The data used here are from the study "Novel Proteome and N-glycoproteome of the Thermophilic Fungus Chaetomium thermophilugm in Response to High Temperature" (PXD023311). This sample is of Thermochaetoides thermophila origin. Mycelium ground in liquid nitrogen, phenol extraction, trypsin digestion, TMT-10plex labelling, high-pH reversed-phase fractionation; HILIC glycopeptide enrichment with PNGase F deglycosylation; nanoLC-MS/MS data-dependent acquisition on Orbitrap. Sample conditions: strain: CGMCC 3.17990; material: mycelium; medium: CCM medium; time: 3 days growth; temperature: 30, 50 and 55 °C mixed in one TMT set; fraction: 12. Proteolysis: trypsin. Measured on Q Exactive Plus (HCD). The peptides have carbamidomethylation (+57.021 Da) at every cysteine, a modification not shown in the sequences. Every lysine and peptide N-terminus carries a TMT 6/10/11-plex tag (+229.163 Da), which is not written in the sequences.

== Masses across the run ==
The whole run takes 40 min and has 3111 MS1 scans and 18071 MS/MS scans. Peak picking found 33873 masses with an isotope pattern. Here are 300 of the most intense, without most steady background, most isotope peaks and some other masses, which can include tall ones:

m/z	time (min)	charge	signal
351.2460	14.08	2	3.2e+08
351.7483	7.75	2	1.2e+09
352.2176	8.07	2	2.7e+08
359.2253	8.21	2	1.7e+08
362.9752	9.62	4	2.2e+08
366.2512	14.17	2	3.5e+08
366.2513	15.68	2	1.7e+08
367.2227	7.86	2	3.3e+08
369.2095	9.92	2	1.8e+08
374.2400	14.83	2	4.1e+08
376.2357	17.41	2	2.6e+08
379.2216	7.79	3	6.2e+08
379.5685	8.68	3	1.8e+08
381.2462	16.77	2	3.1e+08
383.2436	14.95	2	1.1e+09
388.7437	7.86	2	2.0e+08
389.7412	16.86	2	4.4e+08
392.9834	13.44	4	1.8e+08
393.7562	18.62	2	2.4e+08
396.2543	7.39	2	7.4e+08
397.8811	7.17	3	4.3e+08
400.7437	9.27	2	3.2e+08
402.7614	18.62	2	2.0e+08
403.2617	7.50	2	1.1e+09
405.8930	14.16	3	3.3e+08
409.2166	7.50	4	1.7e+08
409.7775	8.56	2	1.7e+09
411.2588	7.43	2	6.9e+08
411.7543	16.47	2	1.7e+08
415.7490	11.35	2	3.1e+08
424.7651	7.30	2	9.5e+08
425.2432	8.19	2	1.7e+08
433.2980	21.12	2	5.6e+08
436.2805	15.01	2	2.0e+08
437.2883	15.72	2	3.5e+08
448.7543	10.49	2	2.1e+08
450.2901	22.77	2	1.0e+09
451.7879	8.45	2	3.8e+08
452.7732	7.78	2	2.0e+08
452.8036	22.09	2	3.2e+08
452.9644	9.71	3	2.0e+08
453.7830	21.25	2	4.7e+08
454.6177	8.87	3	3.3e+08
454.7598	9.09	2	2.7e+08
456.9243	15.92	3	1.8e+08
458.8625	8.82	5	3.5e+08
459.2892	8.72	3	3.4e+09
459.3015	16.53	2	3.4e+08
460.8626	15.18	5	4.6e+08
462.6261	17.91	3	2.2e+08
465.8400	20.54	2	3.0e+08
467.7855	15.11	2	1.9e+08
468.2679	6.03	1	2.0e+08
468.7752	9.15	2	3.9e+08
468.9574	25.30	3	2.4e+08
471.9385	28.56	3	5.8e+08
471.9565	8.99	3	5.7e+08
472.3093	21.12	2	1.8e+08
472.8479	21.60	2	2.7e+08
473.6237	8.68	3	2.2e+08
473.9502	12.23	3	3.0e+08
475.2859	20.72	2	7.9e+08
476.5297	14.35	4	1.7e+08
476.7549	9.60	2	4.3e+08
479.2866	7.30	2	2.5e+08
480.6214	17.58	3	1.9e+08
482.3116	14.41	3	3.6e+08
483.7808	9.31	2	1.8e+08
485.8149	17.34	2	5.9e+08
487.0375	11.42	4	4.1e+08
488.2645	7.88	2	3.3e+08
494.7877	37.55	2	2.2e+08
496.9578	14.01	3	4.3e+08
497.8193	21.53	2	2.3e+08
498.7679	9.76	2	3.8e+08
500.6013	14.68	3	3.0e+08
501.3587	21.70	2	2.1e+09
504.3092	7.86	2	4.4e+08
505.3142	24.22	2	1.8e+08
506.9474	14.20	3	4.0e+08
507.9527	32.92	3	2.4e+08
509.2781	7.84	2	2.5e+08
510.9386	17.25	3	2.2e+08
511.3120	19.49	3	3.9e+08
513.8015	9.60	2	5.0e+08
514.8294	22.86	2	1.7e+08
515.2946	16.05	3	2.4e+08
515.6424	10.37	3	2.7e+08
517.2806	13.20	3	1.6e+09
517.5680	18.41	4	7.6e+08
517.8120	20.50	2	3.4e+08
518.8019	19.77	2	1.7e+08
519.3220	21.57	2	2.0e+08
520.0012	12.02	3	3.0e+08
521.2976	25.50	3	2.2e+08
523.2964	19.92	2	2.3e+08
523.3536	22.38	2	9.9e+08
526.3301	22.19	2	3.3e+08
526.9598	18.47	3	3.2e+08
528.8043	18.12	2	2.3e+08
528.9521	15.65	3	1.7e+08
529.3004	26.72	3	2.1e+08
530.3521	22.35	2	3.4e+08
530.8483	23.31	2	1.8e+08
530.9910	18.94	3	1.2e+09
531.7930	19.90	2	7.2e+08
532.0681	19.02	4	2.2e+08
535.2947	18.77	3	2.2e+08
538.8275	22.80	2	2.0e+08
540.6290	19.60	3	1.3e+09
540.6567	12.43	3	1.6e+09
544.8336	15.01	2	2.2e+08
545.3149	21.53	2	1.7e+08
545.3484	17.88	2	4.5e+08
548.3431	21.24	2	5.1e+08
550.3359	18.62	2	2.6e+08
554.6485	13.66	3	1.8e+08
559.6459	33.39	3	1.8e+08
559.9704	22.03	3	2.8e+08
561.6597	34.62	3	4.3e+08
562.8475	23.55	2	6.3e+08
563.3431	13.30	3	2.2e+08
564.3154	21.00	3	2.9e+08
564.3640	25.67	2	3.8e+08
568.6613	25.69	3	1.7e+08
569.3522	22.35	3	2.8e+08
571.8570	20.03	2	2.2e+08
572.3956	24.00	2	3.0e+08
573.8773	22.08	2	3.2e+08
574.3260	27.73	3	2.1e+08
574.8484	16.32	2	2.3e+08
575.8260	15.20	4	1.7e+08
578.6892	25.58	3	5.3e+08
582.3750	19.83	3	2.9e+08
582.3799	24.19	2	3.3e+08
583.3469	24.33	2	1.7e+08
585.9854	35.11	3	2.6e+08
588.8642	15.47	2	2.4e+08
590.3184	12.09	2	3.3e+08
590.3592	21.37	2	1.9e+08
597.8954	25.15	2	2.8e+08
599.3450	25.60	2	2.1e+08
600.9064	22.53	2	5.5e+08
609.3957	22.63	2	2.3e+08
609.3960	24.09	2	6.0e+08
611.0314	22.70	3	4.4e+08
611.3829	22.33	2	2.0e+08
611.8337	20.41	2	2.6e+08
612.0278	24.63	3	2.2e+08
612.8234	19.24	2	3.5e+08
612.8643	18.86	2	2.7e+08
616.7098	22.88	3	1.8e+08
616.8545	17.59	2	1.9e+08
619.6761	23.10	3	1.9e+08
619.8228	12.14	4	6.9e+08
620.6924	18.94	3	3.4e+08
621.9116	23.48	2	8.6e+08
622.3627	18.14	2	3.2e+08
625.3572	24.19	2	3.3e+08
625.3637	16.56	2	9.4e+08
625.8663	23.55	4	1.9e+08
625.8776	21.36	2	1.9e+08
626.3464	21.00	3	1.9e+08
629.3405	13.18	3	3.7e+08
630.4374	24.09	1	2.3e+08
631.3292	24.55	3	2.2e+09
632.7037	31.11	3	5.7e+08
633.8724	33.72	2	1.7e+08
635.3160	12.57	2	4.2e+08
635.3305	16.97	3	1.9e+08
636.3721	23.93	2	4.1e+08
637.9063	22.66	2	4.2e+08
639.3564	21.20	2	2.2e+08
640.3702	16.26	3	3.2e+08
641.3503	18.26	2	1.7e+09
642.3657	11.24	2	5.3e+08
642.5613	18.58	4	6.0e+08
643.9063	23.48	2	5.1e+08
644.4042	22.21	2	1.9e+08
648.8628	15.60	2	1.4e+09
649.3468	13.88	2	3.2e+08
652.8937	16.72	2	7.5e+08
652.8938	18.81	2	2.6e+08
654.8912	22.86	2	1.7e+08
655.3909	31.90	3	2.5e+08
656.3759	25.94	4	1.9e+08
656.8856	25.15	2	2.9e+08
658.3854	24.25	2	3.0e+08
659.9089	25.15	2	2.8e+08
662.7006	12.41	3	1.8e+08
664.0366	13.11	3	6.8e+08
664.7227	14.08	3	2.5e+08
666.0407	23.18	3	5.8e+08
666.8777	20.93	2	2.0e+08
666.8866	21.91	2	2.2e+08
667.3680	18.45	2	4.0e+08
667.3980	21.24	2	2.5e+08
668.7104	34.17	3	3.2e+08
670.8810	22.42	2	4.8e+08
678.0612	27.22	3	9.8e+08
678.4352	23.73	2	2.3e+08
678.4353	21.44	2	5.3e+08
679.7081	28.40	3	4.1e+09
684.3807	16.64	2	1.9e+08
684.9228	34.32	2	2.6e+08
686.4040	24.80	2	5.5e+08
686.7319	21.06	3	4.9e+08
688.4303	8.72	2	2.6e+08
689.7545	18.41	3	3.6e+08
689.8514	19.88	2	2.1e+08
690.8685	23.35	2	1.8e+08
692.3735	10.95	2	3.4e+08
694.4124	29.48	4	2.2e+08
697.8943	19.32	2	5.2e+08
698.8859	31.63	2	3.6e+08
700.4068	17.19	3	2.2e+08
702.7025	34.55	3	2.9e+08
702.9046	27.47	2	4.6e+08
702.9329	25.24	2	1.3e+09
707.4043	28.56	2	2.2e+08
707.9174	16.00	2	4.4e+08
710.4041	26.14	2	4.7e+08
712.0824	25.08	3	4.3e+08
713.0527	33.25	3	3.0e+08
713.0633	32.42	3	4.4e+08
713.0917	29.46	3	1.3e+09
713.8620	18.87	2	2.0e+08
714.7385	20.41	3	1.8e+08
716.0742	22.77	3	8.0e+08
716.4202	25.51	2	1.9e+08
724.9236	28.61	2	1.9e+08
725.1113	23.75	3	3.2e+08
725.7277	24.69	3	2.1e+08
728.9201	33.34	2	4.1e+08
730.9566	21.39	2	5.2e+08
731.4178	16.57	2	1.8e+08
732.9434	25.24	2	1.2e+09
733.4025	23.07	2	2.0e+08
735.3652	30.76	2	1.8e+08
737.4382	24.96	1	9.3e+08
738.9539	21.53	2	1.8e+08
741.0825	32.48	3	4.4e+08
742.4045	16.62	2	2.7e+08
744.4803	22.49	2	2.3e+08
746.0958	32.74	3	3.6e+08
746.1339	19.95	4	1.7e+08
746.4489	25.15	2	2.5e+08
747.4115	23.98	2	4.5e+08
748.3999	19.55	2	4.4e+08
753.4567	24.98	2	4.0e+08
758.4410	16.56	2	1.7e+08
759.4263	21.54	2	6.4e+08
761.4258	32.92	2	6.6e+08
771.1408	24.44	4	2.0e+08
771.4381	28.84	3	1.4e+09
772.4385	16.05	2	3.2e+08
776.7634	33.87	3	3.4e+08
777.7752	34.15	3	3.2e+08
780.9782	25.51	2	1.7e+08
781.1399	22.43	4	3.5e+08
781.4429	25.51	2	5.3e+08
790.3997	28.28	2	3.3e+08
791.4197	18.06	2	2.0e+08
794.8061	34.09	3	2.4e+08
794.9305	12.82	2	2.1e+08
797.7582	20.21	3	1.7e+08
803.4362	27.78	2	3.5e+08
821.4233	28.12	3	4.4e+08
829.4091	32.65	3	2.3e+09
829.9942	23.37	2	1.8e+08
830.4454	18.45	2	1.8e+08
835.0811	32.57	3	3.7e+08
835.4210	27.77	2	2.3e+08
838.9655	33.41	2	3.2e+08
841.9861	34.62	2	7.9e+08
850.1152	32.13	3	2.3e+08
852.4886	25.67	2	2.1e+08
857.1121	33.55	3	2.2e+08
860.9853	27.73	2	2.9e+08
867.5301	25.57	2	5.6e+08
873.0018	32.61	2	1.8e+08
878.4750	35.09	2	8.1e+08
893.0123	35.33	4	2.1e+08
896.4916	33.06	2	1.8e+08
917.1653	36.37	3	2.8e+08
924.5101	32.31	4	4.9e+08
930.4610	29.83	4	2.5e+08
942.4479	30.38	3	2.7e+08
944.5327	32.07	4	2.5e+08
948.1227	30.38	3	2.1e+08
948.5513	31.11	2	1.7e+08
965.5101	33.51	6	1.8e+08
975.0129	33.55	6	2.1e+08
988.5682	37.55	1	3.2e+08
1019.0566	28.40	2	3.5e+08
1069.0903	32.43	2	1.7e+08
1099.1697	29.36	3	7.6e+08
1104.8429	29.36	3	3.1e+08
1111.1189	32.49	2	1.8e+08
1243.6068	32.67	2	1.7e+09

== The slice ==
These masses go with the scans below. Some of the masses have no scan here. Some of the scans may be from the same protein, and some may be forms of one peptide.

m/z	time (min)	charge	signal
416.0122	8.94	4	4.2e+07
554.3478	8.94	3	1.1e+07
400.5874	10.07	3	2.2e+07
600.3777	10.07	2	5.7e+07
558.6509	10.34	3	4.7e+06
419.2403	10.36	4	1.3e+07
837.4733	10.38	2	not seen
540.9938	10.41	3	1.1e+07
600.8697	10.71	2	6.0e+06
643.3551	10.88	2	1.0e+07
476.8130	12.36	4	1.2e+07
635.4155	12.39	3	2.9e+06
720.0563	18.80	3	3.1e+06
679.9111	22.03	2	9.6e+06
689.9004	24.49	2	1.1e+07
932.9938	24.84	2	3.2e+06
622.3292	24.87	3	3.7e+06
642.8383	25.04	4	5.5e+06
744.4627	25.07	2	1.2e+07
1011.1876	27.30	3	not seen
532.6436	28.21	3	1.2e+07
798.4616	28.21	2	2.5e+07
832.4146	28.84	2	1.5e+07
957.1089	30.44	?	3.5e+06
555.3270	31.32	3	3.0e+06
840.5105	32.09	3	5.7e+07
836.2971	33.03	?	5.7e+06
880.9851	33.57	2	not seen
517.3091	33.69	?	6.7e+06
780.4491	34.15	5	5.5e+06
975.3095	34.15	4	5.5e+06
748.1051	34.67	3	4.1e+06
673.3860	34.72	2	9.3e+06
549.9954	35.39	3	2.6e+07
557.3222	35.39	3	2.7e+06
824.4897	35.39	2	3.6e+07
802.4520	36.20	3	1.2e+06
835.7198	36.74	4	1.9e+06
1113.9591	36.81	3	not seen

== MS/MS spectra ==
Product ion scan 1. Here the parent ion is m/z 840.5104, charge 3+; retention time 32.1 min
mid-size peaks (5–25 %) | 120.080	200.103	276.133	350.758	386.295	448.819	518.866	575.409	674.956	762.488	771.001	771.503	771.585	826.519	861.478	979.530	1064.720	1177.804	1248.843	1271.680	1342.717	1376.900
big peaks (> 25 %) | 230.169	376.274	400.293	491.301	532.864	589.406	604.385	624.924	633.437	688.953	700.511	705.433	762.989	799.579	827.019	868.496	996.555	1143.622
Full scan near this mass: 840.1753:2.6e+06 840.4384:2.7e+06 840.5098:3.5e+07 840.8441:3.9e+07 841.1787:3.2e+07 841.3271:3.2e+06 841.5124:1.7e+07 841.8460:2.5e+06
Ion assignments:
688.953,b9++
868.496,y5+
705.433,y4+
799.579,b3+
624.924,b8++
532.864,b6++
589.406,b7++
376.274,y1+
604.385,y3+
491.301,y2+
400.293,b3++
700.511,b2+
996.555,y6+
230.169,cleaved tag
1143.622,y7+
762.989,b10++ isotope
827.019,b11++ isotope
762.488,b10++
1248.843,b8+
979.530,y6-NH3+
1064.720,b6+
1177.804,b7+
826.519,b11++
771.585,a3+
276.133,internal QF
120.080,immonium F
448.819,b4++
350.758,b2++
1376.900,b9+
200.103,internal AQ
1271.680,y8+
1342.717,y9+
Proposed peptide: LKVPPAIAQFQYTLDK, very strong
Source protein: 60S ribosomal protein L8 (CTHT_0042550, G0SAJ9, Chaetomium thermophilum)

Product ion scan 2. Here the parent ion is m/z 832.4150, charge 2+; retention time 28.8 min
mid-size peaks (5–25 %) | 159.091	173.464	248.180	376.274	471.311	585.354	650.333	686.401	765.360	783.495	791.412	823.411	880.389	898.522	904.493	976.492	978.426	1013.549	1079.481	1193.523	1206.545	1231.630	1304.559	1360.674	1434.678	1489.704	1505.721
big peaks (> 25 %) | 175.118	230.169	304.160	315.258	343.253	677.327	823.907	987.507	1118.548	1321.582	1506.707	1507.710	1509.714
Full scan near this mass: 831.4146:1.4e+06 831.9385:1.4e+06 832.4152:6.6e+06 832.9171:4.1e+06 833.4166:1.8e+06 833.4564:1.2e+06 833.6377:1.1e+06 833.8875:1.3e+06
Ion assignments:
230.169,cleaved tag
677.327,y5+
987.507,b6+
304.160,y2+
175.118,y1+
343.253,b1+
823.907,prec-NH3++
1118.548,b7+
315.258,a1+
1321.582,y10+
686.401,b4+
471.311,b2+
1193.523,y9+
1231.630,b8+
1360.674,b9+
1304.559,y10-NH3+
585.354,b3+
1079.481,y8+
823.411,prec-H2O++
159.091,immonium W
978.426,y7+
1489.704,b10+
Proposed peptide: IQNTWDMLEER, very strong
Source protein: Tyrosine--tRNA ligase (CTHT_0059090, G0SD63, Chaetomium thermophilum)

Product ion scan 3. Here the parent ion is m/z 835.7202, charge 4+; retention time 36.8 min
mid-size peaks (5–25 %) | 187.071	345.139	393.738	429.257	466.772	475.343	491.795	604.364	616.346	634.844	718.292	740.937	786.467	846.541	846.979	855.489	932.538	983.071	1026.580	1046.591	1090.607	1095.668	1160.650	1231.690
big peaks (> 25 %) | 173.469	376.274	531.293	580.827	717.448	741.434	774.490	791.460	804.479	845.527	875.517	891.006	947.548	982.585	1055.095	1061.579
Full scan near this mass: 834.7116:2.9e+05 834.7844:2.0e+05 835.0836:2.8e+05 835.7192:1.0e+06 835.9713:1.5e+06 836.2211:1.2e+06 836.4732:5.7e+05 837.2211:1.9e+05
Ion assignments:
1061.579,b8+
982.585,y7+
717.448,b4+
891.006,y15++
947.548,y16++
774.490,y5+
845.527,y6+
791.460,y13++
1055.095,y19++
376.274,y1+
741.434,y12++ isotope
875.517,b6+
804.479,b5+
740.937,y12++
846.979,y14-NH3++
1160.650,b9+
932.538,b7+
1095.668,y8+
604.364,b3+
855.489,y14++
1090.607,y20++
187.071,internal GE
491.795,y7++
475.343,y2+
983.071,y17++
786.467,b5-H2O+
1231.690,b10+
1026.580,y18++
345.139,internal SAGE
Proposed peptide: FNLLSAGEVAGSALAQTGSQLIHAGELVK, very strong
Source protein: Cytochrome b-c1 complex subunit 2, mitochondrial (CTHT_0007240, G0RYM7, Chaetomium thermophilum)

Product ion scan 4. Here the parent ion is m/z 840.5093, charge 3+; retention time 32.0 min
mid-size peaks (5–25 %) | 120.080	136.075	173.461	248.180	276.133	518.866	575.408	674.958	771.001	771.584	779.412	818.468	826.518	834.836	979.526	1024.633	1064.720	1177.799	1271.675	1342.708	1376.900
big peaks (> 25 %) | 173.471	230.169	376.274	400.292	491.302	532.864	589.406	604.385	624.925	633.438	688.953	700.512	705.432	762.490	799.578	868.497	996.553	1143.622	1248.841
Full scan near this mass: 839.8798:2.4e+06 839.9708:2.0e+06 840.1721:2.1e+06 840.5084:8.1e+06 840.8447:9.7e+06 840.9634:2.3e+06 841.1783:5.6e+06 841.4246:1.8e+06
Same precursor as scan 1 and at about the same time. The peaks in common include that scan's y2+, y3+, y4+, y5+, y6+, y7+, y8+ and y9+.
Ion assignments:
688.953,b9++
376.274,y1+
868.497,y5+
624.925,b8++
799.578,b3+
705.432,y4+
532.864,b6++
589.406,b7++
996.553,y6+
230.169,cleaved tag
491.302,y2+
1143.622,y7+
1248.841,b8+
400.292,b3++
604.385,y3+
700.512,b2+
762.490,b10++
1177.799,b7+
826.518,b11++
979.526,y6-NH3+
1064.720,b6+
120.080,immonium F
136.075,immonium Y
1342.708,y9+
1376.900,b9+
1271.675,y8+
771.584,a3+
276.133,internal QF
834.836,prec-NH3+++
Proposed peptide: LKVPPAIAQFQYTLDK, very strong
Source protein: 60S ribosomal protein L8 (CTHT_0042550, G0SAJ9, Chaetomium thermophilum)

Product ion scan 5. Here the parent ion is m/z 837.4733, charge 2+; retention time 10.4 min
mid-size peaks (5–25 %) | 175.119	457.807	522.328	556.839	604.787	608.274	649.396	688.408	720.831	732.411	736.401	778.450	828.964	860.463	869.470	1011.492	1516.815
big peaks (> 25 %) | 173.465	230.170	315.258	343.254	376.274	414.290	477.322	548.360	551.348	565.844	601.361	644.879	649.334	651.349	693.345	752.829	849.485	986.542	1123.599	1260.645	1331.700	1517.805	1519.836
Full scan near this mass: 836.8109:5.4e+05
Ion assignments:
986.542,y8+
1123.599,y9+
551.348,b3+
230.170,cleaved tag
1260.645,y10+
849.485,y7+
414.290,b2+
651.349,b9++
343.254,b1+
1331.700,y11+
315.258,a1+
688.408,b4+
736.401,y6+
175.119,y1+
828.964,prec-NH3++
Proposed peptide: IAHHHLAYEVVR, very strong
Source protein: Tyrosine--tRNA ligase (CTHT_0059090, G0SD63, Chaetomium thermophilum)

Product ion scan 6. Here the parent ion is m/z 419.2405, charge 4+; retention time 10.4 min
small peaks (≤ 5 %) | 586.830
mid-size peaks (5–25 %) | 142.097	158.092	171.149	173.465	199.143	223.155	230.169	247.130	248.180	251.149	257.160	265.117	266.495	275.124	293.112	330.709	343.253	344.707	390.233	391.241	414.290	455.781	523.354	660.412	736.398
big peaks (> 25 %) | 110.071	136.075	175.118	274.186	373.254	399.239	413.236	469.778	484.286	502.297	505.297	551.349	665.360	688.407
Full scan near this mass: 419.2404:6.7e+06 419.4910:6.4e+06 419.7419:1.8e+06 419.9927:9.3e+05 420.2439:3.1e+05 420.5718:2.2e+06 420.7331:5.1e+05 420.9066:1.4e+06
Same neutral mass as scan 5, at another charge and at about the same time. Recurring here: that scan's b1+, b2+, b3+, b4+, y1+ and y6+.
Ion assignments:
110.071,immonium H
413.236,b5++
136.075,immonium Y
688.407,b4+
551.349,b3+
373.254,y3+
502.297,y4+
175.118,y1+
505.297,b7++
274.186,y2+
469.778,b6++
665.360,y5+
484.286,y4-H2O+
414.290,b2+
660.412,a4+
257.160,y2-NH3+
344.707,b4++
343.253,b1+
293.112,internal YE
230.169,cleaved tag
736.398,y6+
523.354,a3+
247.130,internal HH-CO
158.092,y1-NH3+
251.149,internal HL
171.149,internal VV-CO
275.124,internal HH
265.117,internal YE-CO
223.155,internal HL-CO
199.143,internal VV
586.830,b8++
Proposed peptide: IAHHHLAYEVVR, very strong
Source protein: Tyrosine--tRNA ligase (CTHT_0059090, G0SD63, Chaetomium thermophilum)

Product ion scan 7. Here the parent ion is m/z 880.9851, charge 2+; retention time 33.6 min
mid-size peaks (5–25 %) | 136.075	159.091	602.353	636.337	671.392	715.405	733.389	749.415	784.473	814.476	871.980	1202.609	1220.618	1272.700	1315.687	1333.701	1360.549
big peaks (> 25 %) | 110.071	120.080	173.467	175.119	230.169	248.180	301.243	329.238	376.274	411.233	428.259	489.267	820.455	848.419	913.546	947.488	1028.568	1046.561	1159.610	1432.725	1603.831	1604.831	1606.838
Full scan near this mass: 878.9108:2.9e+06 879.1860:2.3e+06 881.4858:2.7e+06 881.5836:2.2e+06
Ion assignments:
230.169,cleaved tag
848.419,b5+
913.546,y9+
411.233,y4-NH3+
329.238,b1+
1432.725,y13+
175.119,y1+
947.488,b6+
301.243,a1+
489.267,b2+
1159.610,y11+
1028.568,y10+
428.259,y4+
1046.561,b7+
1202.609,b9-H2O+
602.353,b3+
814.476,y8+
1272.700,y12+
733.389,b4+
715.405,y7+
871.980,prec-H2O++
1315.687,b10-H2O+
1220.618,b9+
1333.701,b10+
Proposed peptide: VCLMDVVSSLPGVR, very strong
Source protein: Putative pyridoxal phosphate binding protein (CTHT_0064590, G0SG06, Chaetomium thermophilum)

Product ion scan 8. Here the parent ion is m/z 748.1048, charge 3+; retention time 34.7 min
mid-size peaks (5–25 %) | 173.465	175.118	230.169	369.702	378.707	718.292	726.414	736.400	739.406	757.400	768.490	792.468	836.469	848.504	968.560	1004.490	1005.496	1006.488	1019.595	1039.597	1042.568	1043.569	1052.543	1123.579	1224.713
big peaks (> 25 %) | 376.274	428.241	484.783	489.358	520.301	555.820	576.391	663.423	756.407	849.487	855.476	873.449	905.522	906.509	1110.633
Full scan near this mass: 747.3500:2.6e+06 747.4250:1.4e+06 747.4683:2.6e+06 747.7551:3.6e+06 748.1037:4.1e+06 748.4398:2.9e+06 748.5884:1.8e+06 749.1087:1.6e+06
Ion assignments:
906.509,y7+
855.476,b6+
376.274,y1+
663.423,y4+
849.487,y6+
756.407,b5+
576.391,y3+
1110.633,b9+
489.358,y2+
1019.595,y8+
230.169,cleaved tag
968.560,b7+
792.468,y5+
1039.597,b8+
Proposed peptide: QPETAVLAALLGGQ[+0.9840]SSIK, strong
Source protein: Cytochrome b-c1 complex subunit 2, mitochondrial (CTHT_0007240, G0RYM7, Chaetomium thermophilum)

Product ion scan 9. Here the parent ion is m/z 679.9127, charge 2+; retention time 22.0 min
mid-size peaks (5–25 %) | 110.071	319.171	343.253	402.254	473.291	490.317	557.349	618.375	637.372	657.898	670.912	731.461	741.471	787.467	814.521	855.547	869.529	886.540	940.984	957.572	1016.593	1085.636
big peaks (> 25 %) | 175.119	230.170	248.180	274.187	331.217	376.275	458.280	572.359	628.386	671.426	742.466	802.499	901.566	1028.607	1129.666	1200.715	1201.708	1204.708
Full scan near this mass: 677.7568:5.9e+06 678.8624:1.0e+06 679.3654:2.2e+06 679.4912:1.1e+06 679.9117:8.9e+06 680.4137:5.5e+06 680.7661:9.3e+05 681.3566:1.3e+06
Ion assignments:
230.170,cleaved tag
274.187,y2+
742.466,b6+
671.426,b5+
175.119,y1+
572.359,b4+
1028.607,y10+
331.217,b1+
670.912,prec-H2O++
473.291,b3+
855.547,b7+
957.572,y9+
787.467,y7+
1085.636,b9+
402.254,b2+
886.540,y8+
Proposed peptide: TAAVVAITEVR, very strong
Source protein: 60S ribosomal protein L8 (CTHT_0042550, G0SAJ9, Chaetomium thermophilum)
Further peaks fit a co-eluting peptide: LDVALQGGK (2+, m/z 679.92): y1+ 376.275, b2+ 458.280, y3+ 490.317, b3+ 557.349, y4+ 618.375, b4+ 628.386, y5+ 731.461, b5+ 741.471, y6+ 802.499, b6+ 869.529, y7+ 901.566, y8+ 1016.593

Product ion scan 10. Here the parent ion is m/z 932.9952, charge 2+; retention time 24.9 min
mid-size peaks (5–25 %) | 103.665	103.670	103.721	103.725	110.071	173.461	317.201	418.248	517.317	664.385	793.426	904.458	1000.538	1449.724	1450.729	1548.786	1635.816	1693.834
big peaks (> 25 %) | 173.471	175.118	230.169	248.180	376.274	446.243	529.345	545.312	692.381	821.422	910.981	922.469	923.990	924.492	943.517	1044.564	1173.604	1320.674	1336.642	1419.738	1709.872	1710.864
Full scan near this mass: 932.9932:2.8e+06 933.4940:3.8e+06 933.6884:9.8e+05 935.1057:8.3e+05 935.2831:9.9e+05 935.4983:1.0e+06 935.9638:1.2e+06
Ion assignments:
821.422,b5+
922.469,b6+
446.243,b2+
230.169,cleaved tag
943.517,y8+
1320.674,y11+
545.312,b3+
1044.564,y9+
924.492,prec-H2O++ isotope
175.118,y1+
692.381,b4+
923.990,prec-H2O++
1173.604,y10+
1336.642,b10+
1419.738,y12+
529.345,y4+
1548.786,y13+
317.201,b1+
517.317,a3+
418.248,a2+
1450.729,b11+ isotope
904.458,b6-H2O+
664.385,a4+
1449.724,b11+
793.426,a5+
Proposed peptide: SEVFETPTSEILQR, very strong
Source protein: Carboxymuconolactone decarboxylase-like domain-containing protein (CTHT_0068010, G0SGY5, Chaetomium thermophilum)

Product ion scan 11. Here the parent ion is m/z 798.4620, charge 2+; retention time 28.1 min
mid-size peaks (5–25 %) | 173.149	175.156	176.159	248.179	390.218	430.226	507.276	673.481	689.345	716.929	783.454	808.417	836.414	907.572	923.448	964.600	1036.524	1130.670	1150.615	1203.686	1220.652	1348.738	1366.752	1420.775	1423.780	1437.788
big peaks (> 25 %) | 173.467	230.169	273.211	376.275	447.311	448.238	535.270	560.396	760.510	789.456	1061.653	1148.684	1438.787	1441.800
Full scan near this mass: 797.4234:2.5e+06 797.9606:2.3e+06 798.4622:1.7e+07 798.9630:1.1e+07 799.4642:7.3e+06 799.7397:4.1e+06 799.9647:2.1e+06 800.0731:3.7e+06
Ion assignments:
1061.653,y8+
448.238,b1+
1148.684,y9+
230.169,cleaved tag
535.270,b2+
376.275,y1+
447.311,y2+
789.456,prec-H2O++
560.396,y3+
760.510,y5+
1036.524,b7+
507.276,a2+
923.448,b6+
964.600,y7+
673.481,y4+
1220.652,b9+
836.414,b5+
808.417,a5+
907.572,y6+
689.345,b4+
1130.670,y9-H2O+
Proposed peptide: W[+31.9898]SPGFSLLAK, strong
Source protein: Cytochrome b-c1 complex subunit 2, mitochondrial (CTHT_0007240, G0RYM7, Chaetomium thermophilum)

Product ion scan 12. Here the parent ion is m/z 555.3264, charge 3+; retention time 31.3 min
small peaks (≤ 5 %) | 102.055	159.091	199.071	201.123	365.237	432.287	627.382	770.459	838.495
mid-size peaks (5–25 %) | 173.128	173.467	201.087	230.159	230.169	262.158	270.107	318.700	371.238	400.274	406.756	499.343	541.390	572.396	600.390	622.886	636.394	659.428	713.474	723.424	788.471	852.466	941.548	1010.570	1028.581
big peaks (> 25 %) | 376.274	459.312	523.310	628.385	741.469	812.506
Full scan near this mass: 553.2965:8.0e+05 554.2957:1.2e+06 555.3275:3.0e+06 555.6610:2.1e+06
Ion assignments:
628.385,b4+
741.469,b5+
523.310,y2+
459.312,y2-CH4SO+
376.274,y1+
812.506,b6+
1010.570,b8-H2O+
499.343,b3+
941.548,b7+
659.428,y4-CH4SO+
723.424,y4+
636.394,y3+
173.128,internal SI-CO
572.396,y3-CH4SO+
1028.581,b8+
400.274,b2+
788.471,y5-CH4SO+
201.087,internal AE
230.169,cleaved tag
852.466,y5+
262.158,y2++
713.474,a5+
318.700,y3++
230.159,y2-CH4SO++
600.390,a4+
102.055,immonium E
201.123,internal SI
Proposed peptide: GLVEIAESIM[+15.9949]K, very strong
Source protein: Aromatic-L-amino-acid decarboxylase-like protein (CTHT_0032830, G0S5G0, Chaetomium thermophilum)

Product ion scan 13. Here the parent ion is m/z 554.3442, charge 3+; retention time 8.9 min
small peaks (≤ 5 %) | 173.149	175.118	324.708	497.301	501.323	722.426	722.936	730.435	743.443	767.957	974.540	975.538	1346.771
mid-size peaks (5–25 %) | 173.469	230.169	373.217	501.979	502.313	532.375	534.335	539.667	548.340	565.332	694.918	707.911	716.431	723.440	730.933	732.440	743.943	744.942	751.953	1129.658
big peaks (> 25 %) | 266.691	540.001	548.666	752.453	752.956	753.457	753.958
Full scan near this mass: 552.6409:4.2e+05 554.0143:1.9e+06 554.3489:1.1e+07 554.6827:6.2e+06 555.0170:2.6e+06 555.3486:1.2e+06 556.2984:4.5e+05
Ion assignments:
548.666,prec-NH3+++
266.691,y2++
565.332,b6++
1129.658,b6+
532.375,y2+
548.340,prec-H2O+++
230.169,cleaved tag
175.118,y1+
Proposed peptide: NALKEDKR, moderate
Source protein: Cytochrome b-c1 complex subunit 2, mitochondrial (CTHT_0007240, G0RYM7, Chaetomium thermophilum), if the peptide is right

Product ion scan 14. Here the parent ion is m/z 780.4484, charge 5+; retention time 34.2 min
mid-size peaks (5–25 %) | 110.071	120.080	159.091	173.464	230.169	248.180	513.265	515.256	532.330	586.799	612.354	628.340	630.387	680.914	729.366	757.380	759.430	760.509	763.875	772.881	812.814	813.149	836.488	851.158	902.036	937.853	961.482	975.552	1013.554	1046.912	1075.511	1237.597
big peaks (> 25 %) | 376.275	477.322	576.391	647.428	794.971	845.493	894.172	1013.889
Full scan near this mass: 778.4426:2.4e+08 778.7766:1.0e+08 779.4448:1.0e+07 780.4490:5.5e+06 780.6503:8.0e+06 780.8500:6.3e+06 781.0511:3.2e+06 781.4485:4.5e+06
Ion assignments:
1013.889,b20+++
477.322,y2+
576.391,y3+
647.428,y4+
376.275,y1+
794.971,b10++
845.493,b11++
894.172,b17+++
1046.912,b21+++
836.488,b11-H2O++
937.853,b18+++
230.169,cleaved tag
532.330,b5++
813.149,b15+++ isotope
680.914,b8++
902.036,b12++
760.509,y5+
120.080,immonium F
851.158,b16+++
812.814,b15+++
630.387,b7++
Proposed peptide: SLFEKPVTIDTIFEKDEMIDVIAVTK, very strong
Source protein: Large ribosomal subunit protein uL3 (CTHT_0004490, G0RXW1, Chaetomium thermophilum)

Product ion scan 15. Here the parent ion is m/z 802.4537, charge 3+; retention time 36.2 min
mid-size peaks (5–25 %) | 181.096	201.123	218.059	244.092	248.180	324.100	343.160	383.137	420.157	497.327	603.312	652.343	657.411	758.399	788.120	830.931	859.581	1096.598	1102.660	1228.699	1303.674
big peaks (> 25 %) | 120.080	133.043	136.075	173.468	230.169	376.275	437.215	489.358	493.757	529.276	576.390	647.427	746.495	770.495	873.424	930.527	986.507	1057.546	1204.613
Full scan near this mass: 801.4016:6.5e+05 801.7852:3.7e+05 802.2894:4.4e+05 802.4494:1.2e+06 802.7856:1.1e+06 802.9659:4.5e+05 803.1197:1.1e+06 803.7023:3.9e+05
Ion assignments:
746.495,y5+
873.424,b7+
647.427,y4+
1057.546,b9+
576.390,y3+
376.275,y1+
120.080,immonium F
986.507,b8+
489.358,y2+
1204.613,b10+
230.169,cleaved tag
244.092,internal QD
859.581,y6+
343.160,internal VDQ
1102.660,y8+
758.399,b6+
1303.674,b11+
201.123,internal SL
Proposed peptide: ANTGGQDIAFVDQIVASLK, very strong
Source protein: Putative pyridoxal phosphate binding protein (CTHT_0064590, G0SG06, Chaetomium thermophilum)

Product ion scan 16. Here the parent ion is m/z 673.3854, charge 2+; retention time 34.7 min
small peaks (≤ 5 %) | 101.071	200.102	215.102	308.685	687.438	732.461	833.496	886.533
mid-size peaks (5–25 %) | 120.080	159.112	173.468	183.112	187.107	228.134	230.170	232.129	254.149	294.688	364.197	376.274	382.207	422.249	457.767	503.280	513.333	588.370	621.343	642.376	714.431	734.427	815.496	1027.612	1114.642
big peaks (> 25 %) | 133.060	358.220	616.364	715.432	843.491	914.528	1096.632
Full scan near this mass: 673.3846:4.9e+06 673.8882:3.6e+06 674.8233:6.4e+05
Ion assignments:
616.364,b3+
715.432,b4+
843.491,b5+
914.528,b6+
1096.632,b8-H2O+
133.060,y1+
503.280,b2+
1027.612,b7+
159.112,internal SV-CO
232.129,y2+
228.134,internal VQ
187.107,internal SV
1114.642,b8+
230.170,cleaved tag
815.496,a5+
588.370,a3+
687.438,a4+
886.533,a6+
215.102,y2-NH3+
200.102,internal QA
101.071,immonium Q
Proposed peptide: SWLVQALSVN, very strong
Source protein: Aromatic-L-amino-acid decarboxylase-like protein (CTHT_0032830, G0S5G0, Chaetomium thermophilum)

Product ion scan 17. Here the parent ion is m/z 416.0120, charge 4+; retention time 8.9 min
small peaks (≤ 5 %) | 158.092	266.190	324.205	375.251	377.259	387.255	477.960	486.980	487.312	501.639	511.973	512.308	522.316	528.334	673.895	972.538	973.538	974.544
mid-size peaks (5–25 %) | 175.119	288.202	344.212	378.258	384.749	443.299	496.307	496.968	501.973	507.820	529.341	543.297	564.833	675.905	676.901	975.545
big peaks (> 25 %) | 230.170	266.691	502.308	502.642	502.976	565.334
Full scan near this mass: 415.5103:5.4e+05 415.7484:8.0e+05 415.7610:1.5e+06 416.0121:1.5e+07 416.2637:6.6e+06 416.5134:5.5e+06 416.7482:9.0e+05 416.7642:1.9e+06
Ion assignments:
266.691,y2++
565.334,b6++
230.170,cleaved tag
175.119,y1+
344.212,b1+
496.307,b7+++
443.299,b4++
507.820,b5++
324.205,y3++
528.334,b3+
158.092,y1-NH3+
387.255,a2+
Proposed peptide: NALKEDKR, very strong
Source protein: Cytochrome b-c1 complex subunit 2, mitochondrial (CTHT_0007240, G0RYM7, Chaetomium thermophilum)

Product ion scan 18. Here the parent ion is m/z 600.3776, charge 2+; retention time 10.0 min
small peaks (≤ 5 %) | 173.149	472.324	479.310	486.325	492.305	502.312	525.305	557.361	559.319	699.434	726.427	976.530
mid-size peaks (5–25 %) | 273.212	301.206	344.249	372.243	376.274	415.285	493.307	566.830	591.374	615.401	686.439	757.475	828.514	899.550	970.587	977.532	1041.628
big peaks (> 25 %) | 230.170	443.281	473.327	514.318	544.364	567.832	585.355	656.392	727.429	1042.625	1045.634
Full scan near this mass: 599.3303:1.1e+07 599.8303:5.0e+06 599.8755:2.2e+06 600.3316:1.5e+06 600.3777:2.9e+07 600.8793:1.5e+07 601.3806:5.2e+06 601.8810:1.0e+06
Ion assignments:
473.327,y2+
727.429,b7+
656.392,b6+
585.355,b5+
514.318,b4+
230.170,cleaved tag
443.281,b3+
544.364,y3+
615.401,y4+
686.439,y5+
372.243,b2+
301.206,b1+
757.475,y6+
899.550,y8+
828.514,y7+
273.212,a1+
376.274,y1+
591.374,prec-H2O++
415.285,a3+
344.249,a2+
557.361,a5+
486.325,a4+
699.434,a7+
Proposed peptide: AAAAAAAPK, very strong
Source protein: Cytochrome b-c1 complex subunit 2, mitochondrial (CTHT_0007240, G0RYM7, Chaetomium thermophilum)

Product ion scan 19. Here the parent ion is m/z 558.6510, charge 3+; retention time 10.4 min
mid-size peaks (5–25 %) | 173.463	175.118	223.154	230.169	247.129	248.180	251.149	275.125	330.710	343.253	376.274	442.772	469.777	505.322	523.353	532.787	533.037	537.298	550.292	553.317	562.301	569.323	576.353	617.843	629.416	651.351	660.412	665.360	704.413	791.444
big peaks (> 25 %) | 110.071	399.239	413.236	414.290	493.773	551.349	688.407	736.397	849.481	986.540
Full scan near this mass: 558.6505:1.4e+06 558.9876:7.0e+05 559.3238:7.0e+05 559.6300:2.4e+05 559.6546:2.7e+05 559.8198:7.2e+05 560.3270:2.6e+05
Same neutral mass as scan 5, at another charge and at about the same time. Shared peaks include that scan's b2+, b3+, b4+, b9++, y1+, y6+, y7+ and y8+.
Ion assignments:
849.481,y7+
736.397,y6+
110.071,immonium H
551.349,b3+
688.407,b4+
986.540,y8+
413.236,b5++
493.773,y8++
414.290,b2+
660.412,a4+
175.118,y1+
230.169,cleaved tag
523.353,a3+
665.360,y5+
223.154,internal HL-CO
251.149,internal HL
469.777,b6++
562.301,y9++
651.351,b9++
343.253,b1+
275.125,internal HH
247.129,internal HH-CO
Proposed peptide: IAHHHLAYEVVR, very strong
Source protein: Tyrosine--tRNA ligase (CTHT_0059090, G0SD63, Chaetomium thermophilum)

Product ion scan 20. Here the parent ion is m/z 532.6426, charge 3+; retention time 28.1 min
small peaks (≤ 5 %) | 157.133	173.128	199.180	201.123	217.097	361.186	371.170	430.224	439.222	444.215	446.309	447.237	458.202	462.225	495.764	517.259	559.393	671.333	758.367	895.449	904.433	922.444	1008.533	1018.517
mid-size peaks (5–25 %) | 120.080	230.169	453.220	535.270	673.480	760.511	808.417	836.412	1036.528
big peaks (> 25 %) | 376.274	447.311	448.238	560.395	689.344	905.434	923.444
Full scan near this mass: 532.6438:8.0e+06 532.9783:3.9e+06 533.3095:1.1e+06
The same neutral mass as scan 11, at another charge and at about the same time. Shared peaks include scan 11's b5+, b6+, b7+, y1+, y2+, y3+, y4+ and y5+.
Ion assignments:
447.311,y2+
560.395,y3+
923.444,b6+
905.434,b6-H2O+
376.274,y1+
689.344,b4+
448.238,b1+
120.080,immonium F
535.270,b2+
836.412,b5+
1036.528,b7+
673.480,y4+
230.169,cleaved tag
808.417,a5+
760.511,y5+
895.449,a6+
173.128,internal SL-CO
517.259,b2-H2O+
1008.533,a7+
671.333,b4-H2O+
1018.517,b7-H2O+
201.123,internal SL
Proposed peptide: W[+31.9898]SPGFSLLAK, strong
Source protein: Cytochrome b-c1 complex subunit 2, mitochondrial (CTHT_0007240, G0RYM7, Chaetomium thermophilum)

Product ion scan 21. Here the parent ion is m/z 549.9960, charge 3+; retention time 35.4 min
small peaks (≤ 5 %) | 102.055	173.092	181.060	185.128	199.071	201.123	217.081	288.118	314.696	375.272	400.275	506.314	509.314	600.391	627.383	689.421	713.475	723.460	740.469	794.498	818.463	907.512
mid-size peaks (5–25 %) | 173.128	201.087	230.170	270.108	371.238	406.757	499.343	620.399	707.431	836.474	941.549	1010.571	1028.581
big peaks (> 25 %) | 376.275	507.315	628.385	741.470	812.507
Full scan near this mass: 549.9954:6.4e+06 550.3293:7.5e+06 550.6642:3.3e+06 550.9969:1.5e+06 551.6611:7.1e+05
Against scan 12, the neutral mass is about 15.99 Da lighter. Shared peaks include that scan's b2+, b3+, b4+, b5+, b6+, b7+, b8+ and y1+. Moved by the same mass: that scan's y2+ to 507.315, y3+ to 620.399, y4+ to 707.431, y5+ to 836.474.
Ion assignments:
507.315,y2+
628.385,b4+
741.470,b5+
376.275,y1+
812.507,b6+
707.431,y4+
1010.571,b8-H2O+
620.399,y3+
499.343,b3+
836.474,y5+
941.549,b7+
270.108,internal AES-H2O
1028.581,b8+
201.087,internal AE
173.128,internal SI-CO
230.170,cleaved tag
400.275,b2+
713.475,a5+
199.071,internal ES-H2O
818.463,y5-H2O+
102.055,immonium E
600.391,a4+
907.512,y6+
201.123,internal SI
723.460,b5-H2O+
288.118,internal AES
185.128,internal IA
689.421,y4-H2O+
217.081,internal ES
173.092,internal AE-CO
794.498,b6-H2O+
Proposed peptide: GLVEIAESIMK, very strong
Source protein: Aromatic-L-amino-acid decarboxylase-like protein (CTHT_0032830, G0S5G0, Chaetomium thermophilum)

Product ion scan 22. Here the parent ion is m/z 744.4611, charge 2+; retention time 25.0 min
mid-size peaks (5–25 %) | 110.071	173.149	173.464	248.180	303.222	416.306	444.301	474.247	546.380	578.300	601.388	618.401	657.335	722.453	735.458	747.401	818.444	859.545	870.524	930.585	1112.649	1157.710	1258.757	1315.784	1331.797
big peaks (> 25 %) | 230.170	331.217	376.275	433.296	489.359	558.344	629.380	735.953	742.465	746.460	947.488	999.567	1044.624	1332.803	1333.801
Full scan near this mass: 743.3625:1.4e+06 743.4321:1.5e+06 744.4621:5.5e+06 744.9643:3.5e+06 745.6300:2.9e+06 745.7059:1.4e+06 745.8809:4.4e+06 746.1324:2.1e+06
Ion assignments:
230.170,cleaved tag
376.275,y1+
735.953,prec-NH3++
999.567,b7+
331.217,b1+
629.380,b4+
746.460,y4+
489.359,y2+
742.465,b5+
1044.624,y7+
558.344,b3+
444.301,b2+
735.458,prec-H2O++
859.545,y5+
870.524,b6+
618.401,y3+
930.585,y6+
1157.710,y8+
1112.649,b8+
601.388,a4+
416.306,a2+
303.222,a1+
Proposed peptide: TINALQELK, very strong
Source protein: Carboxymuconolactone decarboxylase-like domain-containing protein (CTHT_0068010, G0SGY5, Chaetomium thermophilum)

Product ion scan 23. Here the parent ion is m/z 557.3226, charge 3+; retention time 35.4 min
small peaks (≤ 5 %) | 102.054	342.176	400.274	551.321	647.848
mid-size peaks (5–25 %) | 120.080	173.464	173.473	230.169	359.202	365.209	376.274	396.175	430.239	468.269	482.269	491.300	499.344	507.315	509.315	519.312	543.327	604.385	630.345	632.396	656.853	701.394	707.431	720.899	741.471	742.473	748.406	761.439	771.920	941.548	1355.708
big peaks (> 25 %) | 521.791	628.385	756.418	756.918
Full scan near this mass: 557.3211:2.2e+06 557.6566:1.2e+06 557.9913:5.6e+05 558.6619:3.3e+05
Relative to scan 21, this peptide measures about 21.98 Da heavier. Shared peaks include scan 21's b2+, b3+, b4+, b5+, y1+, y2+ and y4+.
Ion assignments:
521.791,y7++
628.385,b4+
376.274,y1+
230.169,cleaved tag
507.315,y2+
707.431,y4+
499.344,b3+
741.471,b5+
400.274,b2+
551.321,prec-H2O+++
102.054,immonium E
Proposed peptide: GLVEIAESIMK + a sodium ion in place of a proton (+21.982 Da) (site open), strong
Source protein: Aromatic-L-amino-acid decarboxylase-like protein (CTHT_0032830, G0S5G0, Chaetomium thermophilum)

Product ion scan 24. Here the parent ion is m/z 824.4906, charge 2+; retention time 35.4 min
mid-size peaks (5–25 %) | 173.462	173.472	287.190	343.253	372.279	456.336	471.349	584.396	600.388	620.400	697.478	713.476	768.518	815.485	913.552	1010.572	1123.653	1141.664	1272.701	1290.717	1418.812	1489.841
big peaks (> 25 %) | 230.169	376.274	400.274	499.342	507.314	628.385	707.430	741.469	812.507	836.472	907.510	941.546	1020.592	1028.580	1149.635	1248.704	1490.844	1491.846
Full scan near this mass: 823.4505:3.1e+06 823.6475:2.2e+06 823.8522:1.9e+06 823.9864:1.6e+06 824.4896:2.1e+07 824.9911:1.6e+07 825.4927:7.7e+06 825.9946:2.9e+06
The same neutral mass as scan 21, at another charge and at about the same time. Shared peaks include that scan's b7+, b8+, y1+, y2+, y3+, y4+, y5+ and y6+.
Ion assignments:
628.385,b4+
907.510,y6+
400.274,b2+
230.169,cleaved tag
741.469,b5+
376.274,y1+
1149.635,y8+
707.430,y4+
941.546,b7+
499.342,b3+
507.314,y2+
1020.592,y7+
836.472,y5+
1028.580,b8+
812.507,b6+
1248.704,y9+
287.190,b1+
815.485,prec-H2O++
372.279,a2+
1123.653,b9-H2O+
620.400,y3+
471.349,a3+
1272.701,b10+
1010.572,b8-H2O+
1141.664,b9+
600.388,a4+
713.476,a5+
913.552,a7+
Proposed peptide: GLVEIAESIMK, very strong
Source protein: Aromatic-L-amino-acid decarboxylase-like protein (CTHT_0032830, G0S5G0, Chaetomium thermophilum)

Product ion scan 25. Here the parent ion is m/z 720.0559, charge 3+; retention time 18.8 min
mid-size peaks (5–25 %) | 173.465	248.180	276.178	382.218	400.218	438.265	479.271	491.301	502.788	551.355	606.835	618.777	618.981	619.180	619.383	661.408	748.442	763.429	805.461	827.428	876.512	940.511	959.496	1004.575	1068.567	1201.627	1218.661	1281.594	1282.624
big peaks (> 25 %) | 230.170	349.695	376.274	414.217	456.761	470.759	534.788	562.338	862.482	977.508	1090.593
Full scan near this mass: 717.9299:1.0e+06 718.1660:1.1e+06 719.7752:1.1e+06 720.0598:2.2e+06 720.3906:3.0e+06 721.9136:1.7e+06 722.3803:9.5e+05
Ion assignments:
414.217,b5++
977.508,y8+
562.338,y3+
376.274,y1+
470.759,b6++
230.170,cleaved tag
862.482,y7+
534.788,b7++
349.695,b4++
1090.593,y9+
940.511,b6+
491.301,y2+
438.265,b2+
827.428,b5+
805.461,y6+
661.408,y4+
1068.567,b7+
763.429,b5-CH4SO+
748.442,y5+
876.512,b6-CH4SO+
959.496,y8-H2O+
1004.575,b7-CH4SO+
1201.627,y10-NH3+
276.178,b3++
Proposed peptide: AHLM[+15.9949]EIQIN[+0.9840]GGSVADK, very strong
Source protein: Large ribosomal subunit protein uL3 (CTHT_0004490, G0RXW1, Chaetomium thermophilum)

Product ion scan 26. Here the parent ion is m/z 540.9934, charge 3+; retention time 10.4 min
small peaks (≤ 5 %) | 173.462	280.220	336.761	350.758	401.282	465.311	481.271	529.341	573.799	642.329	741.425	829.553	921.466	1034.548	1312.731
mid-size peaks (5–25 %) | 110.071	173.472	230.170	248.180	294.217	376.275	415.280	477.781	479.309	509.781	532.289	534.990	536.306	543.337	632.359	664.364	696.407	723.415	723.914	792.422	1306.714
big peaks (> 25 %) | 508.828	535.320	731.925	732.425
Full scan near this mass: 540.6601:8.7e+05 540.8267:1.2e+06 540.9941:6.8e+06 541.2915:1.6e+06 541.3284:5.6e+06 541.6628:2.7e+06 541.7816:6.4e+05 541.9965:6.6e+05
Ion assignments:
535.320,prec-NH3+++
415.280,b3++
230.170,cleaved tag
536.306,y2+
792.422,y4+
479.309,b4++
664.364,y3+
543.337,b5++
534.990,prec-H2O+++
376.275,y1+
294.217,b1++
921.466,y5+
1034.548,y6+
350.758,b2++
829.553,b3+
Proposed peptide: KLEQQCK, very strong
Source protein: Putative transcription factor kapC (CTHT_0032650, G0S588, Chaetomium thermophilum)

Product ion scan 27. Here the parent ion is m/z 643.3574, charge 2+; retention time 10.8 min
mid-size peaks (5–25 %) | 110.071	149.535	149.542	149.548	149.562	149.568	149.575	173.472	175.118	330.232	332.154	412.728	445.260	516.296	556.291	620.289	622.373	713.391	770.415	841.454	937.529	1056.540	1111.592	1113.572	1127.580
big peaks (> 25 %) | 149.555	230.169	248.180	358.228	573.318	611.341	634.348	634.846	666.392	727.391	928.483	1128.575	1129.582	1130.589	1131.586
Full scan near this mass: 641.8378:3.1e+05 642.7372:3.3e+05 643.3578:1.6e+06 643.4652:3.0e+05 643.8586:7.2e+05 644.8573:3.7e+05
Ion assignments:
928.483,y10+
230.169,cleaved tag
727.391,b6+
634.846,prec-NH3++
358.228,b1+
634.348,prec-H2O++
573.318,b4+
770.415,y8+
556.291,b4-NH3+
516.296,b3+
175.118,y1+
937.529,b8+
841.454,y9+
445.260,b2+
330.232,a1+
713.391,y7+
1111.592,b10+
332.154,y3-NH3+
Proposed peptide: QSAGPGPLSSR, very strong
Source protein: RRM domain-containing protein (CTHT_0071590, G0SFP4, Chaetomium thermophilum)

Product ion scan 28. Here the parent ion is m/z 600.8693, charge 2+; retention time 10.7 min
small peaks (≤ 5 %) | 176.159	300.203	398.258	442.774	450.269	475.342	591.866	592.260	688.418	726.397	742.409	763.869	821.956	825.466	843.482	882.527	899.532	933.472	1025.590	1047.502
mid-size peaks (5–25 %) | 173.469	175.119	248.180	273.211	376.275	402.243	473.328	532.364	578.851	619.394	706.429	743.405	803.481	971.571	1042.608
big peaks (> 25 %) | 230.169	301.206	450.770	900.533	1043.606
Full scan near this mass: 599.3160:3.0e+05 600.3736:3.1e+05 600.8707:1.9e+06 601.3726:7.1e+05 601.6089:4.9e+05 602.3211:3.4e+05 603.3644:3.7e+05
Ion assignments:
900.533,y7+
450.770,y7++
301.206,b1+
230.169,cleaved tag
803.481,y6+
273.211,a1+
376.275,y1+
706.429,y5+
402.243,y6++
619.394,y4+
532.364,y3+
398.258,b2+
825.466,b7+
475.342,y2+
726.397,b6+
591.866,prec-H2O++
882.527,y7-H2O+
688.418,y5-H2O+
Proposed peptide: APPSSGVK, very strong
Source protein: Putative pyridoxal phosphate binding protein (CTHT_0064590, G0SG06, Chaetomium thermophilum)

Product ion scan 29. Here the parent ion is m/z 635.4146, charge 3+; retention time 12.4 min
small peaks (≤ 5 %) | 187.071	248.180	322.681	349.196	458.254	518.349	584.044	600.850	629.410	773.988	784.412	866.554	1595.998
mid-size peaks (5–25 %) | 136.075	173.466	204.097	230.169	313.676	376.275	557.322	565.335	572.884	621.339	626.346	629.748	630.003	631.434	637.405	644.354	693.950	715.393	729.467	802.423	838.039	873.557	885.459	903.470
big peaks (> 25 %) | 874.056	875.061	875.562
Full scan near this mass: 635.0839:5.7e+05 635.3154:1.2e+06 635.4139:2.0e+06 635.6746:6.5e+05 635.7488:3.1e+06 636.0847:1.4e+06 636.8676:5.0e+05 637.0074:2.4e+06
Ion assignments:
230.169,cleaved tag
637.405,b5++
572.884,b4++
729.467,b7++
376.275,y1+
693.950,b6++
631.434,y4+
629.748,prec-H2O+++ isotope
518.349,y3+
629.410,prec-H2O+++
Proposed peptide: KKAEELAAK, strong
Source protein: RRM domain-containing protein (CTHT_0071590, G0SFP4, Chaetomium thermophilum)
Further peaks fit a co-eluting peptide: GGNVSASTYNA (2+, m/z 635.32): y2+ 204.097, b3+ 458.254, b4+ 557.322, b5+ 644.354, b6+ 715.393, b7+ 802.423, b8+ 903.470

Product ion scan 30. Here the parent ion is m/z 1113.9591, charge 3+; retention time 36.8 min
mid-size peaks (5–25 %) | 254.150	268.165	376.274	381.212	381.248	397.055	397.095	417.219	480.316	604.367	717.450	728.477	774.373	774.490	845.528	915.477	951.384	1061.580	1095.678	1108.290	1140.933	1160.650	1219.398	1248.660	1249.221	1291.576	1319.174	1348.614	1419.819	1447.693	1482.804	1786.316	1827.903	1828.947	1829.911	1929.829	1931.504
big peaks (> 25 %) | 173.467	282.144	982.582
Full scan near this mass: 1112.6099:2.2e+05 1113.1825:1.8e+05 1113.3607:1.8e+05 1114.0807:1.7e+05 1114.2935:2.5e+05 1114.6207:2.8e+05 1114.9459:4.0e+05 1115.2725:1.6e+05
The same neutral mass as scan 3, in a different charge state and at about the same time. Shared peaks include scan 3's b4+, b8+, b9+, y1+, y5+, y6+, y7+ and y8+.
Ion assignments:
982.582,y7+
774.490,y5+
845.528,y6+
717.450,b4+
1061.580,b8+
376.274,y1+
1095.678,y8+
1160.650,b9+
1108.290,prec-NH3+++
604.367,b3+
1482.804,b28++
Proposed peptide: FNLLSAGEVAGSALAQTGSQLIHAGELVK, strong
Source protein: Cytochrome b-c1 complex subunit 2, mitochondrial (CTHT_0007240, G0RYM7, Chaetomium thermophilum)

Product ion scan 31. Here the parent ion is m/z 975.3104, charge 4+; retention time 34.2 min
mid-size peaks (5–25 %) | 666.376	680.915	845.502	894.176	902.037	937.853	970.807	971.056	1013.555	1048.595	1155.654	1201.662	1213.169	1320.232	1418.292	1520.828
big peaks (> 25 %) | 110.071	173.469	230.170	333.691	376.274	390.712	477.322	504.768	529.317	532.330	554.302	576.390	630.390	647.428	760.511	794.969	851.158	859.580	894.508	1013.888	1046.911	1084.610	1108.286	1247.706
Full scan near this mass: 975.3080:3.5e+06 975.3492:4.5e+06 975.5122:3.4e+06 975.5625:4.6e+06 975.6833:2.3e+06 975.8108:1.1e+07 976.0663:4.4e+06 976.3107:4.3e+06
Same neutral mass as scan 14, in a different charge state and at about the same time. Shared peaks include that scan's b18+++, b20+++, b21+++, y1+, y2+, y3+, y4+ and y5+.
Ion assignments:
1013.888,b20+++
647.428,y4+
1046.911,b21+++
794.969,b10++
477.322,y2+
760.511,y5+
532.330,b5++
230.170,cleaved tag
576.390,y3+
376.274,y1+
894.508,b17+++ isotope
1108.286,b23+++
630.390,b7++
851.158,b16+++
1084.610,b22+++
859.580,y6+
1155.654,y16++
971.056,prec-NH3++++
680.915,b8++
937.853,b18+++
970.807,prec-H2O++++
902.037,b12++
1213.169,y17++
1418.292,y21++
845.502,b11++
1048.595,y14++
1320.232,y19++
894.176,b17+++
Proposed peptide: SLFEKPVTIDTIFEKDEMIDVIAVTK, very strong
Source protein: Large ribosomal subunit protein uL3 (CTHT_0004490, G0RXW1, Chaetomium thermophilum)

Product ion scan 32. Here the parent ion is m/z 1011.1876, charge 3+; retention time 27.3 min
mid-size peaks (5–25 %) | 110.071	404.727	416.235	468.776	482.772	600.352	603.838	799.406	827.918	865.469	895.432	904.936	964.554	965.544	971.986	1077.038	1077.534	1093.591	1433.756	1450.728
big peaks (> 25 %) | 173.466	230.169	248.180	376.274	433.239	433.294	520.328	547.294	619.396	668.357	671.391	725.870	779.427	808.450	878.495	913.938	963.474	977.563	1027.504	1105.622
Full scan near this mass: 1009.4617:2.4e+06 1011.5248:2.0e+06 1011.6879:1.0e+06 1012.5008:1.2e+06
Ion assignments:
878.495,y6+
779.427,y5+
547.294,b9++
913.938,b16++
725.870,b12++
520.328,y3+
433.239,b7++
671.391,b5+
977.563,y7+
1027.504,b18++
230.169,cleaved tag
376.274,y1+
1105.622,y8+
963.474,b17++
433.294,y2+
619.396,y4+
668.357,b11++
808.450,b6+
482.772,b8++
600.352,b4+
1077.534,b19++ isotope
827.918,b14++
799.406,b13++
603.838,b10++
1093.591,b9+
1433.756,y12+
110.071,immonium H
416.235,b2+
404.727,b6++
1077.038,b19++
904.936,b16-H2O++
865.469,b7+
1450.728,b12+
Proposed peptide: ADLAAHGVEIEDFGGDVQVVCVSGK with an M+1 precursor, very strong
Source protein: Translation initiation factor IF-2, mitochondrial (CTHT_0017450, G0S2J5, Chaetomium thermophilum)

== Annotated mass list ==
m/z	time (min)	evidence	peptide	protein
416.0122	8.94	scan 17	NALKEDKR	Cytochrome b-c1 complex subunit 2, mitochondrial (G0RYM7)
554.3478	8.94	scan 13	NALKEDKR (uncertain)	Cytochrome b-c1 complex subunit 2, mitochondrial (G0RYM7), if the peptide is right
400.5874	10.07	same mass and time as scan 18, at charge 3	AAAAAAAPK	Cytochrome b-c1 complex subunit 2, mitochondrial (G0RYM7)
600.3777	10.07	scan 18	AAAAAAAPK	Cytochrome b-c1 complex subunit 2, mitochondrial (G0RYM7)
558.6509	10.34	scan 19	IAHHHLAYEVVR	Tyrosine--tRNA ligase (G0SD63)
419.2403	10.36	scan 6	IAHHHLAYEVVR	Tyrosine--tRNA ligase (G0SD63)
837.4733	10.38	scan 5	IAHHHLAYEVVR	Tyrosine--tRNA ligase (G0SD63)
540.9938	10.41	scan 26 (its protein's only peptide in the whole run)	KLEQQCK	Putative transcription factor kapC (G0S588) (rests on one peptide)
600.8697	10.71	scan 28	APPSSGVK	Putative pyridoxal phosphate binding protein (G0SG06)
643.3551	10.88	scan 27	QSAGPGPLSSR	RRM domain-containing protein (G0SFP4)
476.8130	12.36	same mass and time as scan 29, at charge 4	KKAEELAAK	RRM domain-containing protein (G0SFP4)
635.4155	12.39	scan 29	KKAEELAAK	RRM domain-containing protein (G0SFP4)
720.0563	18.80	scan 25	AHLM[+15.9949]EIQIN[+0.9840]GGSVADK	Large ribosomal subunit protein uL3 (G0RXW1)
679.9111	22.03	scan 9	TAAVVAITEVR	60S ribosomal protein L8 (G0SAJ9)
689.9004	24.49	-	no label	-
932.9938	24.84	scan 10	SEVFETPTSEILQR	Carboxymuconolactone decarboxylase-like domain-containing protein (G0SGY5)
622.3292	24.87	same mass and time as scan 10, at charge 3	SEVFETPTSEILQR	Carboxymuconolactone decarboxylase-like domain-containing protein (G0SGY5)
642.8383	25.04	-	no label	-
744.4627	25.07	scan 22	TINALQELK	Carboxymuconolactone decarboxylase-like domain-containing protein (G0SGY5)
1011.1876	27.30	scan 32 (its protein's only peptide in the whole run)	ADLAAHGVEIEDFGGDVQVVCVSGK with an M+1 precursor	Translation initiation factor IF-2, mitochondrial (G0S2J5) (rests on one peptide)
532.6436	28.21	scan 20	W[+31.9898]SPGFSLLAK	Cytochrome b-c1 complex subunit 2, mitochondrial (G0RYM7)
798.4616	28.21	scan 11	W[+31.9898]SPGFSLLAK	Cytochrome b-c1 complex subunit 2, mitochondrial (G0RYM7)
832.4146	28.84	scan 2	IQNTWDMLEER	Tyrosine--tRNA ligase (G0SD63)
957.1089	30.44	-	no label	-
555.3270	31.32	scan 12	GLVEIAESIM[+15.9949]K	Aromatic-L-amino-acid decarboxylase-like protein (G0S5G0)
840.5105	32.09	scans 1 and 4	LKVPPAIAQFQYTLDK	60S ribosomal protein L8 (G0SAJ9)
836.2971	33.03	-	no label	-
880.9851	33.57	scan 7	VCLMDVVSSLPGVR	Putative pyridoxal phosphate binding protein (G0SG06)
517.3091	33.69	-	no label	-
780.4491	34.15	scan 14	SLFEKPVTIDTIFEKDEMIDVIAVTK	Large ribosomal subunit protein uL3 (G0RXW1)
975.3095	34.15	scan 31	SLFEKPVTIDTIFEKDEMIDVIAVTK	Large ribosomal subunit protein uL3 (G0RXW1)
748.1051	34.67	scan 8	QPETAVLAALLGGQ[+0.9840]SSIK	Cytochrome b-c1 complex subunit 2, mitochondrial (G0RYM7)
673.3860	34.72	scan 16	SWLVQALSVN	Aromatic-L-amino-acid decarboxylase-like protein (G0S5G0)
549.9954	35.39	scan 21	GLVEIAESIMK	Aromatic-L-amino-acid decarboxylase-like protein (G0S5G0)
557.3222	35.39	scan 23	GLVEIAESIMK + a sodium ion in place of a proton (+21.982 Da) (site open)	Aromatic-L-amino-acid decarboxylase-like protein (G0S5G0)
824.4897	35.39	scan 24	GLVEIAESIMK	Aromatic-L-amino-acid decarboxylase-like protein (G0S5G0)
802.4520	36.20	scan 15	ANTGGQDIAFVDQIVASLK	Putative pyridoxal phosphate binding protein (G0SG06)
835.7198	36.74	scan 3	FNLLSAGEVAGSALAQTGSQLIHAGELVK	Cytochrome b-c1 complex subunit 2, mitochondrial (G0RYM7)
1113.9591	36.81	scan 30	FNLLSAGEVAGSALAQTGSQLIHAGELVK	Cytochrome b-c1 complex subunit 2, mitochondrial (G0RYM7)

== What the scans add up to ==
- Scans 1, 4 and 9: 2 peptides of 60S ribosomal protein L8 (CTHT_0042550, G0SAJ9, Chaetomium thermophilum). These scans cover residues 72-87 and 197-207 of its 262 residues.
- Scans 2, 5, 6 and 19: 2 peptides of Tyrosine--tRNA ligase (CTHT_0059090, G0SD63, Chaetomium thermophilum). These scans cover residues 64-74 and 385-396 of its 648 residues.
- Scans 3, 8, 11, 17, 18, 20 and 30: 5 peptides of Cytochrome b-c1 complex subunit 2, mitochondrial (CTHT_0007240, G0RYM7, Chaetomium thermophilum). These scans cover residues 29-37, 284-311, 378-406 and 501-508 of its 553 residues. Scan 13 may belong here too.
- Scans 7, 15 and 28: 3 peptides of Putative pyridoxal phosphate binding protein (CTHT_0064590, G0SG06, Chaetomium thermophilum). These scans cover residues 27-34, 104-122 and 539-552 of its 869 residues.
- Scans 10 and 22: 2 peptides of Carboxymuconolactone decarboxylase-like domain-containing protein (CTHT_0068010, G0SGY5, Chaetomium thermophilum). These scans cover residues 91-99 and 120-133 of its 256 residues.
- Scans 12, 16, 21, 23 and 24: 2 peptides of Aromatic-L-amino-acid decarboxylase-like protein (CTHT_0032830, G0S5G0, Chaetomium thermophilum). These scans cover residues 338-347 and 494-504 of its 505 residues.
- Scans 14, 25 and 31: 2 peptides of Large ribosomal subunit protein uL3 (CTHT_0004490, G0RXW1, Chaetomium thermophilum). These scans cover residues 177-192 and 198-223 of its 392 residues.
- Scans 27 and 29: 2 peptides of RRM domain-containing protein (CTHT_0071590, G0SFP4, Chaetomium thermophilum). These scans cover residues 29-37 and 45-55 of its 306 residues.